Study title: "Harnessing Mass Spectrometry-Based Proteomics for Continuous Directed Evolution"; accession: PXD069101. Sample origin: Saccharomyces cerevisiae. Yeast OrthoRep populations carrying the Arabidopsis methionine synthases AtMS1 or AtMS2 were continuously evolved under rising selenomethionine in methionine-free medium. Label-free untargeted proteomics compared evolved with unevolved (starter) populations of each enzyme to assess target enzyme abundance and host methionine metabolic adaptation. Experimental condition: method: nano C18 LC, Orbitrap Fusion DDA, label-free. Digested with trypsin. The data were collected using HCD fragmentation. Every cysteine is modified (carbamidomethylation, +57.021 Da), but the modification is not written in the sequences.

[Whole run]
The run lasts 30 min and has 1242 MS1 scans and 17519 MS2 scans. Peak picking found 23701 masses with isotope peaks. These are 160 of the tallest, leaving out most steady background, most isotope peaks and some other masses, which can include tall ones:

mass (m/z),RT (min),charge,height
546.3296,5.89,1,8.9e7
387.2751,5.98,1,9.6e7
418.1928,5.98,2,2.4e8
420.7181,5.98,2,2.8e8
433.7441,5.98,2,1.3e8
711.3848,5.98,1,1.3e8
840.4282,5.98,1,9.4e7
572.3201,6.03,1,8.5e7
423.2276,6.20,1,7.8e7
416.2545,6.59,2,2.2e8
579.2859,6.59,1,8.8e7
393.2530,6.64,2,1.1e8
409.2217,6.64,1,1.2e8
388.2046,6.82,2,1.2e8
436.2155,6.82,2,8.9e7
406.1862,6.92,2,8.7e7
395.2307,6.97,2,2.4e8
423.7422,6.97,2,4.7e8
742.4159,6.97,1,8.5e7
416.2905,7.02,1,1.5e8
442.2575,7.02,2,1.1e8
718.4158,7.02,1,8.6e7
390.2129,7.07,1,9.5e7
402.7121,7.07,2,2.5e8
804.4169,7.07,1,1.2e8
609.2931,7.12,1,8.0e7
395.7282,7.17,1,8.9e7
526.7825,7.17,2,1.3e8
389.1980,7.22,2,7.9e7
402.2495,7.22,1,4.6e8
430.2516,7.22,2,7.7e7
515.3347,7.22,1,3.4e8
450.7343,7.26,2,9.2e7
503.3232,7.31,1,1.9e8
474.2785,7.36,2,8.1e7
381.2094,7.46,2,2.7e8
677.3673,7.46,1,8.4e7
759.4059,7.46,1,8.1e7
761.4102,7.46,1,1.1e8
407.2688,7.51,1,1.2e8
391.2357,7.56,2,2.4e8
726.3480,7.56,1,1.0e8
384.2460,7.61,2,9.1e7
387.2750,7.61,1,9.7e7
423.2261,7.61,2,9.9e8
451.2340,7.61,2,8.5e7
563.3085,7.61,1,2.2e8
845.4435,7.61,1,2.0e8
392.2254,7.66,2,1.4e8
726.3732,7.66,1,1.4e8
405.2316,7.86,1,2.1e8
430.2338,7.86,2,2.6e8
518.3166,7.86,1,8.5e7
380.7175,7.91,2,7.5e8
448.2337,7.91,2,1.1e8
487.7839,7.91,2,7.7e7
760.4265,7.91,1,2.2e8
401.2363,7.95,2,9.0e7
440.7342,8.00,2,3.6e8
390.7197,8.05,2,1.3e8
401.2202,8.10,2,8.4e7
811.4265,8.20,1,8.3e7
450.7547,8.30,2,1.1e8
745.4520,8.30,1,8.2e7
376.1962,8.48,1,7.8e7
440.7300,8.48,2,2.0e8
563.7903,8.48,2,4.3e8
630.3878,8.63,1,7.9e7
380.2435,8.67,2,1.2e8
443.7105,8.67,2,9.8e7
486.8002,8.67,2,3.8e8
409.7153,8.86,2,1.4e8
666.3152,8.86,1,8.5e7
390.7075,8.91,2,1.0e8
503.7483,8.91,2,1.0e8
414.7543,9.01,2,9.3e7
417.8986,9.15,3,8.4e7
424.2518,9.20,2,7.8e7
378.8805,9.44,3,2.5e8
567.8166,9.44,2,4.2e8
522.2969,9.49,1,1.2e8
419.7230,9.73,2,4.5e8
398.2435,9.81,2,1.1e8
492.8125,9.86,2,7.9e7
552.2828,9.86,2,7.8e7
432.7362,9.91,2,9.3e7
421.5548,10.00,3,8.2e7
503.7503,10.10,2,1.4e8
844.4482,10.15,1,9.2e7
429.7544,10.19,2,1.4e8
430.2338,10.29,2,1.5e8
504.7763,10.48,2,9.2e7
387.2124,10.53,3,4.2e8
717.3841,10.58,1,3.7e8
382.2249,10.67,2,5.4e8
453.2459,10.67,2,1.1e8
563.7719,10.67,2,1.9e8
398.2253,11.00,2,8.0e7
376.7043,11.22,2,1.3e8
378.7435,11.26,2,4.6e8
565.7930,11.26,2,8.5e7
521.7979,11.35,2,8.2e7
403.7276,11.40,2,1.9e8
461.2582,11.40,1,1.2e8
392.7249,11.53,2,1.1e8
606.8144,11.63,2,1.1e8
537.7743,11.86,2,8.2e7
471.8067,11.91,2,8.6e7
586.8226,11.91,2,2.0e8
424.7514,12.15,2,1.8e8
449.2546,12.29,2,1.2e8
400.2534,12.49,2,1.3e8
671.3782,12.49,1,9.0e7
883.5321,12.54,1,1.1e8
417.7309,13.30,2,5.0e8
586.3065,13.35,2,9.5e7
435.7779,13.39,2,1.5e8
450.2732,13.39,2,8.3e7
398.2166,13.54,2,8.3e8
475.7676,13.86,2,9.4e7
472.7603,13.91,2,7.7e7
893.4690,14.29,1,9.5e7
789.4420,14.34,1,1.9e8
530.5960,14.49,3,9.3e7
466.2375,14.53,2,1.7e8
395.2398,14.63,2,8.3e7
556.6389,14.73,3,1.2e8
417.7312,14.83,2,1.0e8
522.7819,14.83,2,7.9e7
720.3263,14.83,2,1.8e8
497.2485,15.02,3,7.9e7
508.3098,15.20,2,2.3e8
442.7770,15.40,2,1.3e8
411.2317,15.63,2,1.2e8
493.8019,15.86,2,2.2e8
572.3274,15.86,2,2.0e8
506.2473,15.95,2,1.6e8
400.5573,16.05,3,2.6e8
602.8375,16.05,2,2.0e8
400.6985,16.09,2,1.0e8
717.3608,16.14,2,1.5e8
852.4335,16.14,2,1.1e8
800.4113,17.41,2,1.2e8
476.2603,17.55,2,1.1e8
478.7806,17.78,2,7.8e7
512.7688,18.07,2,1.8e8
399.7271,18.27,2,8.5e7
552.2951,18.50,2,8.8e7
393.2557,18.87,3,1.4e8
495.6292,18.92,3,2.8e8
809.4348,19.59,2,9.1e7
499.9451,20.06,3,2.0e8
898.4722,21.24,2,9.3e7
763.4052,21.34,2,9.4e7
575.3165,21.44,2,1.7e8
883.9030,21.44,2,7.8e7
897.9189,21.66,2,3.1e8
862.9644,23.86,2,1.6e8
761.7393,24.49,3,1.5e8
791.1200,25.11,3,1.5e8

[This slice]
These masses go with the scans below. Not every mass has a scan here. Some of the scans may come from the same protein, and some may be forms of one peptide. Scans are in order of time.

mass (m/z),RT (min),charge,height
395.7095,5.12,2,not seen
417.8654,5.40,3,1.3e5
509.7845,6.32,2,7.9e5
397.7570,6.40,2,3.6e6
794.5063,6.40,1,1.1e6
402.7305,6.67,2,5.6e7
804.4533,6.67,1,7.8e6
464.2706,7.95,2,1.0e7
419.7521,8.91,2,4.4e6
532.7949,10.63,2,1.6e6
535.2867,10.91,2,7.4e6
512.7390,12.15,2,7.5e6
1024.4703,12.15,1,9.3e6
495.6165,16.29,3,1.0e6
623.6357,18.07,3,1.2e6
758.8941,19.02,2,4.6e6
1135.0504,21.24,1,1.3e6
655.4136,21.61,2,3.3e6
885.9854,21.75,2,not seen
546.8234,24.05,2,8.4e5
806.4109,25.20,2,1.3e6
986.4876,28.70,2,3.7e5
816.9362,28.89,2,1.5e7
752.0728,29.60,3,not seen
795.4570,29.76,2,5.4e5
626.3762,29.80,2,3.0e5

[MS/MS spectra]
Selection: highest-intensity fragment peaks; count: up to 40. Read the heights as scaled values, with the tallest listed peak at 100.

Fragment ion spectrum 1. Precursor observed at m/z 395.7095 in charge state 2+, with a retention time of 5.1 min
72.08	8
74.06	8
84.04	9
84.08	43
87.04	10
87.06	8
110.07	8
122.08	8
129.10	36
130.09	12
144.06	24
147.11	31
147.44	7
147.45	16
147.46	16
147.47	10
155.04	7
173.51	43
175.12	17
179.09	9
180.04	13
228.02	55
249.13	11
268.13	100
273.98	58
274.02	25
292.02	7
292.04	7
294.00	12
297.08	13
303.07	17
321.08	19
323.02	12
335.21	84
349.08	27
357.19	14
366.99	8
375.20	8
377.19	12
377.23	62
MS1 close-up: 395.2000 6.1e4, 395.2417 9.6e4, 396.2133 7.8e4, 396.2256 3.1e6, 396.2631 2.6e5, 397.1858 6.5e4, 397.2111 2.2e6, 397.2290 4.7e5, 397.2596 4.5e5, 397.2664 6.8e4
Assignment: unassigned

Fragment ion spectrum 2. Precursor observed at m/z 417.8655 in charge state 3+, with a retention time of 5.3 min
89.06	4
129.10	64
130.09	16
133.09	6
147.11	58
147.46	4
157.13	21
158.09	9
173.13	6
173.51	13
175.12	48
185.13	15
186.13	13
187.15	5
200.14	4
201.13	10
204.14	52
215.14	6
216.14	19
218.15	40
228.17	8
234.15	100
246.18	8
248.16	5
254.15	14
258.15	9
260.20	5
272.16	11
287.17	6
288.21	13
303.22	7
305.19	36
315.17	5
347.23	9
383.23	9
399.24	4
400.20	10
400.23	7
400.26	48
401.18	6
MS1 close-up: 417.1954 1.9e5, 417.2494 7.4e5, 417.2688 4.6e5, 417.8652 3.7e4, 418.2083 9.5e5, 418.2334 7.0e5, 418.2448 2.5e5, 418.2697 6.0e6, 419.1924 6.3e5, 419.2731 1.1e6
Assignment: KSEDGDSEEKK (speculative, 30%)
Marked peaks: y(1)-18 at 129.10; y(1) at 147.11; b(2) at 216.14; y(1)-17 at 130.09; y(4)-18^2 at 258.15

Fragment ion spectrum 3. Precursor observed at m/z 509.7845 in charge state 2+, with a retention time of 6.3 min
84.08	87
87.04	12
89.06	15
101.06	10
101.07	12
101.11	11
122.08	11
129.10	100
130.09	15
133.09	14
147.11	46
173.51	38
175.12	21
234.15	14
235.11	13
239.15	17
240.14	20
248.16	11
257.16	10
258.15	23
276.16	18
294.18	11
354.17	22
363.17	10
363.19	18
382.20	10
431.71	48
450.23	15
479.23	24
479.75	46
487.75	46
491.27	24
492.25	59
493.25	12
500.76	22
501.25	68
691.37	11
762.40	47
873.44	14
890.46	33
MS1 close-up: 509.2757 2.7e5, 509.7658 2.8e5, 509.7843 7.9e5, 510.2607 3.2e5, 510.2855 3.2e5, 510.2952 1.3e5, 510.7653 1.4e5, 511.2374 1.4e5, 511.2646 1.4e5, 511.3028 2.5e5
Assignment: KQASAAVSEK (firm, 99%)
Marked peaks: y(1)-18 at 129.10; K-17 immonium at 84.08; y(8) at 762.40; y(1) at 147.11; y(9) at 890.46; y(2)-18 at 258.15; b(2)-17 at 240.14; y(2) at 276.16; y(3) at 363.19; b(2)-18 at 239.15; y(1)-17 at 130.09; y(9)-17 at 873.44; Q immonium at 101.07; a(1) at 101.11; y(7) at 691.37; b(2) at 257.16

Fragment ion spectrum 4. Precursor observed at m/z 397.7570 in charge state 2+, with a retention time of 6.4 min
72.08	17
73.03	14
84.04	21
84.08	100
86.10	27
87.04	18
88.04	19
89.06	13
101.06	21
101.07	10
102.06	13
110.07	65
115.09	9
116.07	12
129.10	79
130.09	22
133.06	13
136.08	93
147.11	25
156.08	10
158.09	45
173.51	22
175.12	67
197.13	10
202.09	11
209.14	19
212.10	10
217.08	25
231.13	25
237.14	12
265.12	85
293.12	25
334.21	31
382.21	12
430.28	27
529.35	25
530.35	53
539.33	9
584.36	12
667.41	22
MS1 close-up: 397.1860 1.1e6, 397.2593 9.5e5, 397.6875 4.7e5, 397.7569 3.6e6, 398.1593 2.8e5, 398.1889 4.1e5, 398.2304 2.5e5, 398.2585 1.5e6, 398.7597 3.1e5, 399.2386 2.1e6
Assignment: KHVAALR (good, 95%)
Marked peaks: K-17 immonium at 84.08; y(1) at 175.12; H immonium at 110.07; y(1)-17 at 158.09; L/I immonium at 86.10; y(4) at 430.28; y(5) at 529.35; V immonium at 72.08

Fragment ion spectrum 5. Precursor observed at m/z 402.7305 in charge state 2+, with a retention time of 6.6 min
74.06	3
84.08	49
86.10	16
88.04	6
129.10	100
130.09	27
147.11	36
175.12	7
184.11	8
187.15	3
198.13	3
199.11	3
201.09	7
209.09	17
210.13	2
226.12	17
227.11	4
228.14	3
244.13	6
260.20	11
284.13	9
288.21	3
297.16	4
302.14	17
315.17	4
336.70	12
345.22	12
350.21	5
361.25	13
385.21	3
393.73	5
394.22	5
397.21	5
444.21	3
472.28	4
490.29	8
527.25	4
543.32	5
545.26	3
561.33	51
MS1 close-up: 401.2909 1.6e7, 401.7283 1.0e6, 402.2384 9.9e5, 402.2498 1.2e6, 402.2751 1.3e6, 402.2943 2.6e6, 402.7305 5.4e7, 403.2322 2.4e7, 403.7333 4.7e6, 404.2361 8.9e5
Assignment: DKAETLK (firm, 99%)
Marked peaks: y(1)-18 at 129.10; y(5) at 561.33; K-17 immonium at 84.08; y(1) at 147.11; y(1)-17 at 130.09; int(AET) at 302.14; b(2)-18 at 226.12; L/I immonium at 86.10; y(3) at 361.25; y(6)-17^2 at 336.70; y(6)^2 at 345.22; y(2) at 260.20; int(AET-18) at 284.13; y(4) at 490.29; int(AE) at 201.09; a(1) at 88.04; b(2) at 244.13; p-17^2 at 394.22; p-18^2 at 393.73; y(5)-18 at 543.32; b(3)-18 at 297.16; y(4)-18 at 472.28; b(2)-17 at 227.11; b(5)-18 at 527.25; b(3) at 315.17; b(5) at 545.26; T immonium at 74.06; b(4) at 444.21

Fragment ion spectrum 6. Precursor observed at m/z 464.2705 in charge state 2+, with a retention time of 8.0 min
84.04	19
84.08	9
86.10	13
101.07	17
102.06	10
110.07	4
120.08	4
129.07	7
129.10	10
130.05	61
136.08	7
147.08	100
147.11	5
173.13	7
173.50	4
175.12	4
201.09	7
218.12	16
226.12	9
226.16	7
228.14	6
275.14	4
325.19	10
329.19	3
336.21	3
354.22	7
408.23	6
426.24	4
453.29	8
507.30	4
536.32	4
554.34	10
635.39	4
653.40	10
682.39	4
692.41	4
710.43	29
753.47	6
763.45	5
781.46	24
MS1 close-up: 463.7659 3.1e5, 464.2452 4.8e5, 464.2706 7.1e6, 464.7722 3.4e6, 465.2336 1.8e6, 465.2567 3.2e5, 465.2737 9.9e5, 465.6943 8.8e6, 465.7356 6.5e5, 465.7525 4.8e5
Assignment: KPQVTVGAQ (firm, 99%)
Marked peaks: y(1) at 147.08; y(1)-17 at 130.05; b(7) at 710.43; b(8) at 781.46; Q-17 immonium at 84.04; Q immonium at 101.07; y(2) at 218.12; int(PQV) at 325.19; b(6) at 653.40; b(5) at 554.34; K-17 immonium at 84.08; int(PQ) at 226.12; b(4) at 453.29; y(2)-17 at 201.09; y(1)-18 at 129.07; b(2) at 226.16; b(3) at 354.22; a(8) at 753.47; int(QV) at 228.14; b(8)-18 at 763.45; int(PQVT) at 426.24; b(7)-18 at 692.41; b(5)-18 at 536.32; y(3) at 275.14; b(6)-18 at 635.39; b(3)-18 at 336.21; int(QVT) at 329.19

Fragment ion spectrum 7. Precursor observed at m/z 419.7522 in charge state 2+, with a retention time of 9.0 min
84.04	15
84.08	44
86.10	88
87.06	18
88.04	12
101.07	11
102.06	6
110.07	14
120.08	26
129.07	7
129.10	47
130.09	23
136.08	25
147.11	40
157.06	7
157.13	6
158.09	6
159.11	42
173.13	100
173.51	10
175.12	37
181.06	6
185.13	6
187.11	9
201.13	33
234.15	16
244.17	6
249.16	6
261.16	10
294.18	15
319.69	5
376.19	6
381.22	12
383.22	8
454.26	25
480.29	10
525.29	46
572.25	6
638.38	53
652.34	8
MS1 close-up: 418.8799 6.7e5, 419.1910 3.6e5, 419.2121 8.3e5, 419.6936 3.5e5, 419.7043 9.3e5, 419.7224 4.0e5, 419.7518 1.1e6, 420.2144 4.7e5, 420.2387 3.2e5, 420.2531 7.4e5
Assignment: SILAAAHR (firm, 99%)
Marked peaks: a(2) at 173.13; L/I immonium at 86.10; y(6) at 638.38; y(5) at 525.29; y(1) at 175.12; b(2) at 201.13; y(4) at 454.26; H immonium at 110.07; y(3) at 383.22; y(1)-17 at 158.09; int(LA) at 185.13; int(LA-28) at 157.13; y(6)^2 at 319.69

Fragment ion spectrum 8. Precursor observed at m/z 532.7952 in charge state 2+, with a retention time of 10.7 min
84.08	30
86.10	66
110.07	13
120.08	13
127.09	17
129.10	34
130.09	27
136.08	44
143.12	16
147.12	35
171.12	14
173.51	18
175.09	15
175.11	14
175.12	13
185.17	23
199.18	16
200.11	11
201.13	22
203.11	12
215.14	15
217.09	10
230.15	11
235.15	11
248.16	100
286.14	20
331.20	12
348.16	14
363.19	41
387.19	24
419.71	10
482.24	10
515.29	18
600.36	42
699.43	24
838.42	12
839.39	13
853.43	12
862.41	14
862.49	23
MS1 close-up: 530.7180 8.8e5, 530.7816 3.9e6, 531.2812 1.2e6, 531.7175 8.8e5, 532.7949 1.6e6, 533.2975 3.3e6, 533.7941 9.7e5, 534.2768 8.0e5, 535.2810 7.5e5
Assignment: TTYVTQRPV (firm, 99%)
Marked peaks: Y immonium at 136.08; y(5) at 600.36; y(6) at 699.43; y(7) at 862.49; y(2) at 215.14; a(2) at 175.11; b(3)-18 at 348.16; b(2) at 203.11

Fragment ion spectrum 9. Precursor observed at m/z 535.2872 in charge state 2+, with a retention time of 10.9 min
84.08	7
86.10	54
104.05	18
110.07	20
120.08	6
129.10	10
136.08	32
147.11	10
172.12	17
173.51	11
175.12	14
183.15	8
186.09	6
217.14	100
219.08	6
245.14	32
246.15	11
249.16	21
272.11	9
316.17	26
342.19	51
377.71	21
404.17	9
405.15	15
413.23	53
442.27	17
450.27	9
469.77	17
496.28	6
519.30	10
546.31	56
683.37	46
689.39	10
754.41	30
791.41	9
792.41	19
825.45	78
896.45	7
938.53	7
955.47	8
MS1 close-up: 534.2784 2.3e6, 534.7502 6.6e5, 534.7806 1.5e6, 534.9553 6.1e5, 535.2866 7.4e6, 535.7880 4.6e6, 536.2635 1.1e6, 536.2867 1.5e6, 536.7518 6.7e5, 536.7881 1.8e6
Assignment: MIAAHGNSLR (firm, 99%)
Marked peaks: a(2) at 217.14; y(8) at 825.45; y(5) at 546.31; L/I immonium at 86.10; y(8)^2 at 413.23; y(6)^2 at 342.19; y(6) at 683.37; b(2) at 245.14; y(7) at 754.41; b(3) at 316.17; y(7)^2 at 377.71; H immonium at 110.07; M immonium at 104.05; y(9)^2 at 469.77; y(1) at 175.12; y(9) at 938.53

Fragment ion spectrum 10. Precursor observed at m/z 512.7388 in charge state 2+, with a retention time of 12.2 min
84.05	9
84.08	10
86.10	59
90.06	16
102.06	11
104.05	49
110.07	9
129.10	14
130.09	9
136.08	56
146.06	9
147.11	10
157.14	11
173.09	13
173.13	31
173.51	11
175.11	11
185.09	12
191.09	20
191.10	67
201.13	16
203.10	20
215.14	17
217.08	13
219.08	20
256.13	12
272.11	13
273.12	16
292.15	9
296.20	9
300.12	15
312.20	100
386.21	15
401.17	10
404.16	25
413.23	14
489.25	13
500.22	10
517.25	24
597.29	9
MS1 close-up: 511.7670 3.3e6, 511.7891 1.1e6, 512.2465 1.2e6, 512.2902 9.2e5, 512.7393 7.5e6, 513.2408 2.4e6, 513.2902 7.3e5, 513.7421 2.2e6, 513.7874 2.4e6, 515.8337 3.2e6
Assignment: MSANISETTA (firm, 99%)
Marked peaks: y(2) at 191.10; L/I immonium at 86.10; M immonium at 104.05; b(4) at 404.16; b(5) at 517.25; b(2) at 219.08; a(2) at 191.09; y(1) at 90.06; int(SAN) at 273.12; int(SANI) at 386.21; a(5) at 489.25; y(2)-18 at 173.09; b(3)-18 at 272.11; E immonium at 102.06; b(5)-17 at 500.22; y(3) at 292.15; E-18 immonium at 84.05

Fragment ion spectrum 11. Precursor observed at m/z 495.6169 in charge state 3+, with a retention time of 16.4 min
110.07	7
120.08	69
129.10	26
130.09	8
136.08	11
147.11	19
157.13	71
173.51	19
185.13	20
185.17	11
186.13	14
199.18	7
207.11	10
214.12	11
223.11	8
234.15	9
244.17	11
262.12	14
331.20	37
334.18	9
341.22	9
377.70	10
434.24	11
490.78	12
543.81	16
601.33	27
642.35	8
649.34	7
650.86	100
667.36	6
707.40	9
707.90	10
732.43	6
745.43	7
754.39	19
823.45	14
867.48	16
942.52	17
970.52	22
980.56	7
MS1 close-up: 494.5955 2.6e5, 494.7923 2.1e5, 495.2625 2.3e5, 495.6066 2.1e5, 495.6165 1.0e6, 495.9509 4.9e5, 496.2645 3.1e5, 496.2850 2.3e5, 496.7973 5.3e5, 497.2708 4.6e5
Assignment: ALVDRPALGNFPSK (firm, 99%)
Marked peaks: y(12)^2 at 650.86; a(2) at 157.13; F immonium at 120.08; y(3) at 331.20; y(11)^2 at 601.33; y(1)-18 at 129.10; b(2) at 185.13; y(1) at 147.11; y(10)^2 at 543.81; int(NF) at 262.12; y(12)^3 at 434.24; y(13)^2+i at 707.90; y(2) at 234.15; y(13)^2 at 707.40; y(1)-17 at 130.09; y(12)-17^2 at 642.35; y(6) at 649.34

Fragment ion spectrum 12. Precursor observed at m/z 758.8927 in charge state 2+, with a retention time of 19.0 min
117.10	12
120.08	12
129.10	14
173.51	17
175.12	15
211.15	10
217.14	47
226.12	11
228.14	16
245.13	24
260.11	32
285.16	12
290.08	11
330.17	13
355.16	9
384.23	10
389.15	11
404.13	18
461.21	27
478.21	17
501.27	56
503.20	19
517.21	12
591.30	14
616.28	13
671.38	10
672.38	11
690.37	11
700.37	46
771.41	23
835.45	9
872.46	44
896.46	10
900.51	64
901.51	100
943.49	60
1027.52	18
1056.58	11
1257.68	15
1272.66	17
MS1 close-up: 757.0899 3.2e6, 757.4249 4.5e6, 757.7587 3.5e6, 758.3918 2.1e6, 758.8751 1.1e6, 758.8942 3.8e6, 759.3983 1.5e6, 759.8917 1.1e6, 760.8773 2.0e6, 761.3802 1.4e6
Assignment: MITDIATAPAEIDR (firm, 99%)
Marked peaks: y(9) at 943.49; a(2) at 217.14; y(6) at 700.37; y(8) at 872.46; b(4) at 461.21; b(2) at 245.13; y(7) at 771.41; y(12) at 1272.66; y(1) at 175.12; int(ITD) at 330.17; y(10) at 1056.58; b(9)-18 at 896.46

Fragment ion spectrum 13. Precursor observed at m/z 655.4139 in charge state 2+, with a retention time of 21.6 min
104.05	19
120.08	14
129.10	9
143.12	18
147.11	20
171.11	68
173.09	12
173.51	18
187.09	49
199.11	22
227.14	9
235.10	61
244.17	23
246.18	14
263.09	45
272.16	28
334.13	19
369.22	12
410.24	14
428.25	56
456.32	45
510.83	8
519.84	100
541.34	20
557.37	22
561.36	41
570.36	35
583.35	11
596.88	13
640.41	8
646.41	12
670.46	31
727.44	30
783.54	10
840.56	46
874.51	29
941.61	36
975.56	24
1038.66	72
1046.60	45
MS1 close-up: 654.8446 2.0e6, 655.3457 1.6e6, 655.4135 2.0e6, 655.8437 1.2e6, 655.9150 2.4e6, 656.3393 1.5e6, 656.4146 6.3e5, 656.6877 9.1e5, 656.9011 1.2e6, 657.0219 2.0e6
Assignment: VATPTGLLTPIVK (firm, 99%)
Marked peaks: y(10)^2 at 519.84; y(10) at 1038.66; b(2) at 171.11; y(8) at 840.56; y(4) at 456.32; y(11)-18^2 at 561.36; y(9) at 941.61; y(11)^2 at 570.36; y(6) at 670.46; b(3) at 272.16; a(3) at 244.17; int(TP) at 199.11; y(5) at 557.37; y(1) at 147.11; a(2) at 143.12; y(2) at 246.18; y(12)-18^2 at 596.88; int(AT) at 173.09; b(4) at 369.22; p-18^2 at 646.41; int(PTGLLT) at 583.35; y(7) at 783.54; y(1)-18 at 129.10; y(10)-18^2 at 510.83

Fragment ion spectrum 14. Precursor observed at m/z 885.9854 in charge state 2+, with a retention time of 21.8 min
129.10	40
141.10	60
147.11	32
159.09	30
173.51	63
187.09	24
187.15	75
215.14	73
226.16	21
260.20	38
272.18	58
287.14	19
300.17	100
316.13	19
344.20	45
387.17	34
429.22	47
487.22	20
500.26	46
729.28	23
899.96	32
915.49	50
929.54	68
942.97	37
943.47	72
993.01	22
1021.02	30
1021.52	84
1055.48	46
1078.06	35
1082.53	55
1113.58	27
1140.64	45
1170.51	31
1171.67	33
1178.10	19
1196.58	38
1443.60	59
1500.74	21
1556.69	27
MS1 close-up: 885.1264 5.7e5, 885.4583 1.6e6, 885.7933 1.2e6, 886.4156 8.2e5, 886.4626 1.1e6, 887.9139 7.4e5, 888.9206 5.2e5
Assignment: TEQQIEIPEGVTVSIK (fair, 80%)
Marked peaks: y(9) at 929.54; y(1)-18 at 129.10; y(2) at 260.20; y(11) at 1171.67; y(1) at 147.11; b(4) at 487.22

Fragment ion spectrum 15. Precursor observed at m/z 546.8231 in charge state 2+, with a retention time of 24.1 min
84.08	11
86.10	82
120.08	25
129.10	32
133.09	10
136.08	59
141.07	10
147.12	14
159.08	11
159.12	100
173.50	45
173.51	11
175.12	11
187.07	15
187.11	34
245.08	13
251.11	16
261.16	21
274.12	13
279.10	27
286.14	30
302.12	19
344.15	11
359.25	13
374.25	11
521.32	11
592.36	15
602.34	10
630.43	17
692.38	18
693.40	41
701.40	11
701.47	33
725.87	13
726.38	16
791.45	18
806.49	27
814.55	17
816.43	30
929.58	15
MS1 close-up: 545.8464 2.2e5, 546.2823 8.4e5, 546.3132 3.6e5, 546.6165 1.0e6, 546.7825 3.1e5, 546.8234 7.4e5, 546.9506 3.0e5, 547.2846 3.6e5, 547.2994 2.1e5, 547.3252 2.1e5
Assignment: YDIASLVAIK (firm, 99%)
Marked peaks: L/I immonium at 86.10; Y immonium at 136.08; y(7) at 701.47; y(1)-18 at 129.10; b(2) at 279.10; y(8) at 814.55; y(6) at 630.43; a(2) at 251.11; y(9) at 929.58; y(1) at 147.12; K-17 immonium at 84.08

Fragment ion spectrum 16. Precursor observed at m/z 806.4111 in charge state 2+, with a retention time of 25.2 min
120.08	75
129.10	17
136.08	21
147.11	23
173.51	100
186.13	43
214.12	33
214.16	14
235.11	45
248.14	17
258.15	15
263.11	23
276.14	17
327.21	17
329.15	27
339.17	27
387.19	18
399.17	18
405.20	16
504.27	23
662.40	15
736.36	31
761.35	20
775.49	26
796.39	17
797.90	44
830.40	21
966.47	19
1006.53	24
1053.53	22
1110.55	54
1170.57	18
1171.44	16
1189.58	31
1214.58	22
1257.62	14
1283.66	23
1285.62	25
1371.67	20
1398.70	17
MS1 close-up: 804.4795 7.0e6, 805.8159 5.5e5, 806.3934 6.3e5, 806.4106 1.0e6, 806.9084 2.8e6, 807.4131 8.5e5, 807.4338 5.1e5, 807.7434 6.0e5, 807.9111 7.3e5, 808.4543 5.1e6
Assignment: NVLASFNIQTFDDK (good, 90%)
Marked peaks: F immonium at 120.08; p-17^2 at 797.90; a(2) at 186.13; b(2) at 214.12; y(11) at 1285.62; y(1) at 147.11; y(10) at 1214.58; y(1)-18 at 129.10; b(3) at 327.21; y(12) at 1398.70

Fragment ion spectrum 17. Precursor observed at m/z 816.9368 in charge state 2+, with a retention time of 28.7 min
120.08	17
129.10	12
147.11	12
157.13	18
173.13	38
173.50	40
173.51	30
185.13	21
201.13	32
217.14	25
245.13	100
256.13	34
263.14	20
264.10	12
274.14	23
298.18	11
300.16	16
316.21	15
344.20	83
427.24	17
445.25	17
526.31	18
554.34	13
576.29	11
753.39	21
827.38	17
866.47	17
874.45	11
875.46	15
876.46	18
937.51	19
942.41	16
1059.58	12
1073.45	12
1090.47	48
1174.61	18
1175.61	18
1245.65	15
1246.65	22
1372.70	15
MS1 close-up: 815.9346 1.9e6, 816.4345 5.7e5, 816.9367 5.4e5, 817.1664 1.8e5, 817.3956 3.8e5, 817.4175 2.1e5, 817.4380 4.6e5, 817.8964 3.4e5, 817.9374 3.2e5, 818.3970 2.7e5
Assignment: SLEGAVSLPVSLTTAGM (speculative, 35%)
Marked peaks: a(2) at 173.13; b(2) at 201.13; y(13) at 1246.65; y(9) at 876.46

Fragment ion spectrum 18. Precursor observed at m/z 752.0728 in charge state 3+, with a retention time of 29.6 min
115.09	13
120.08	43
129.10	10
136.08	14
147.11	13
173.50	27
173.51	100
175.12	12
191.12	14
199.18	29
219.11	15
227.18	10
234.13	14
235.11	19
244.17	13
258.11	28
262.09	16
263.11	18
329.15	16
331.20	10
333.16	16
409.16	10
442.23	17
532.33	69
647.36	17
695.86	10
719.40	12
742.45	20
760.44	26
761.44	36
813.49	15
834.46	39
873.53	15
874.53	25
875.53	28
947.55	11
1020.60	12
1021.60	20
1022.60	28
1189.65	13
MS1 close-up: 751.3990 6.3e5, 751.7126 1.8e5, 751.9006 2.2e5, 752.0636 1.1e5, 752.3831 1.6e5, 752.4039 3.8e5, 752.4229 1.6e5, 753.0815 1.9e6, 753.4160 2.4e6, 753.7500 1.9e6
Assignment: none found

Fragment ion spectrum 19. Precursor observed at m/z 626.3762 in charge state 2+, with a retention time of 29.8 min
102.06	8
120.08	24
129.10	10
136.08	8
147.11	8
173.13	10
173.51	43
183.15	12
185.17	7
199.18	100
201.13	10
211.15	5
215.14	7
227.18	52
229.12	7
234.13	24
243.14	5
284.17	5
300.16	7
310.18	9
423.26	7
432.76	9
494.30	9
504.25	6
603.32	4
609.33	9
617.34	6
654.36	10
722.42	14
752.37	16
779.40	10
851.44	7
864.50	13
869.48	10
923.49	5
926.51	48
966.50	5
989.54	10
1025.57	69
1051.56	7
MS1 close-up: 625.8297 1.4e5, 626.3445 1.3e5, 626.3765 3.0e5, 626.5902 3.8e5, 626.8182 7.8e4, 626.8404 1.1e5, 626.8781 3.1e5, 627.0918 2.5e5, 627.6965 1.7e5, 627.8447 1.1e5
Assignment: LIVGFLDALYK (firm, 99%)
Marked peaks: a(2) at 199.18; y(9) at 1025.57; b(2) at 227.18; y(8) at 926.51; F immonium at 120.08; y(6) at 722.42; int(LD-28) at 201.13; y(7) at 869.48; y(1)-18 at 129.10; y(4) at 494.30; y(2) at 310.18; y(5) at 609.33; y(1) at 147.11; Y immonium at 136.08; int(LD) at 229.12; y(3) at 423.26; int(LDA) at 300.16

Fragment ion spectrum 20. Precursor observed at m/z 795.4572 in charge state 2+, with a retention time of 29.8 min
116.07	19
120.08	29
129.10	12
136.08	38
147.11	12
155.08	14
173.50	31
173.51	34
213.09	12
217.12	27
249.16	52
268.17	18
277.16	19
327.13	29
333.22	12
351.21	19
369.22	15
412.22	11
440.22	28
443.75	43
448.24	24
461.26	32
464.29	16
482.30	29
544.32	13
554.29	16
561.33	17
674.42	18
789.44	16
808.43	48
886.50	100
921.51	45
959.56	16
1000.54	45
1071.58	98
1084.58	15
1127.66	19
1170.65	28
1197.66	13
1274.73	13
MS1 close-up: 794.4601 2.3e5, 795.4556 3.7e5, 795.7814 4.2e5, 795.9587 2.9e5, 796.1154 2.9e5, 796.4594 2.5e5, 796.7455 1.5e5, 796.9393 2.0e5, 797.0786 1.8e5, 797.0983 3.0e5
Assignment: KLIDLTQFPAFVTP (good, 90%)
Marked peaks: F immonium at 120.08; y(2) at 217.12; b(10) at 1127.66; y(1) at 116.07; b(8) at 959.56; b(11) at 1274.73

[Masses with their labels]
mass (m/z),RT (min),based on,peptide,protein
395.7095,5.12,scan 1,no label,-
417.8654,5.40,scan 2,KSEDGDSEEKK (only a guess),"CBF5, if the peptide is right"
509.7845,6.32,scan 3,KQASAAVSEK,ZEO1
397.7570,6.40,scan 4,KHVAALR,RPL9B (or a close relative)
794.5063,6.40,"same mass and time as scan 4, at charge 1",KHVAALR,RPL9B (or a close relative)
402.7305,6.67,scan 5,DKAETLK,GPM1
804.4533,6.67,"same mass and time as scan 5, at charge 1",DKAETLK,GPM1
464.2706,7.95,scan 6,KPQVTVGAQ,TPI1
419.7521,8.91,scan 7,SILAAAHR,PRE2
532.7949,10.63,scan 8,TTYVTQRPV,PDC1
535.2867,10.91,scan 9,MIAAHGNSLR,GPM1
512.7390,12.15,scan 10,MSANISETTA,PDC1 (or a close relative)
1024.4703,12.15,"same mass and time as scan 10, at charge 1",MSANISETTA,PDC1 (or a close relative)
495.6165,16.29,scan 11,ALVDRPALGNFPSK,UGA1
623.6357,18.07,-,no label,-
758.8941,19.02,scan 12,MITDIATAPAEIDR,PDC1
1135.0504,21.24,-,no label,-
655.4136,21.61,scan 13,VATPTGLLTPIVK,LAT1
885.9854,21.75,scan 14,TEQQIEIPEGVTVSIK (uncertain),"RPL9B, if the peptide is right"
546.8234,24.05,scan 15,YDIASLVAIK,IKI3
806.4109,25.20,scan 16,NVLASFNIQTFDDK,IKI3
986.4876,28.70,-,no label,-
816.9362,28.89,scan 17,SLEGAVSLPVSLTTAGM (only a guess),"YNL134C, if the peptide is right"
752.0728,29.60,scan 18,no label,-
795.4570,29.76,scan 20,KLIDLTQFPAFVTP,PDC1 (or a close relative)
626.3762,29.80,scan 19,LIVGFLDALYK,DPL1

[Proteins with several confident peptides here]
- Scans 5 and 9: 2 peptides of Phosphoglycerate mutase 1 (GPM1, P00950). These scans cover residues 97-103 and 178-187 of its 247 residues.
- Scans 8, 10, 12 and 20: 4 peptides of Pyruvate decarboxylase isozyme 1 (PDC1, P06169). These scans cover residues 128-151, 155-163 and 233-246 of its 563 residues. 2 of the peptides could also come from a close relative.
- Scans 15 and 16: 2 peptides of Elongator complex protein 1 (IKI3, Q06706). These scans cover residues 83-96 and 1123-1132 of its 1349 residues.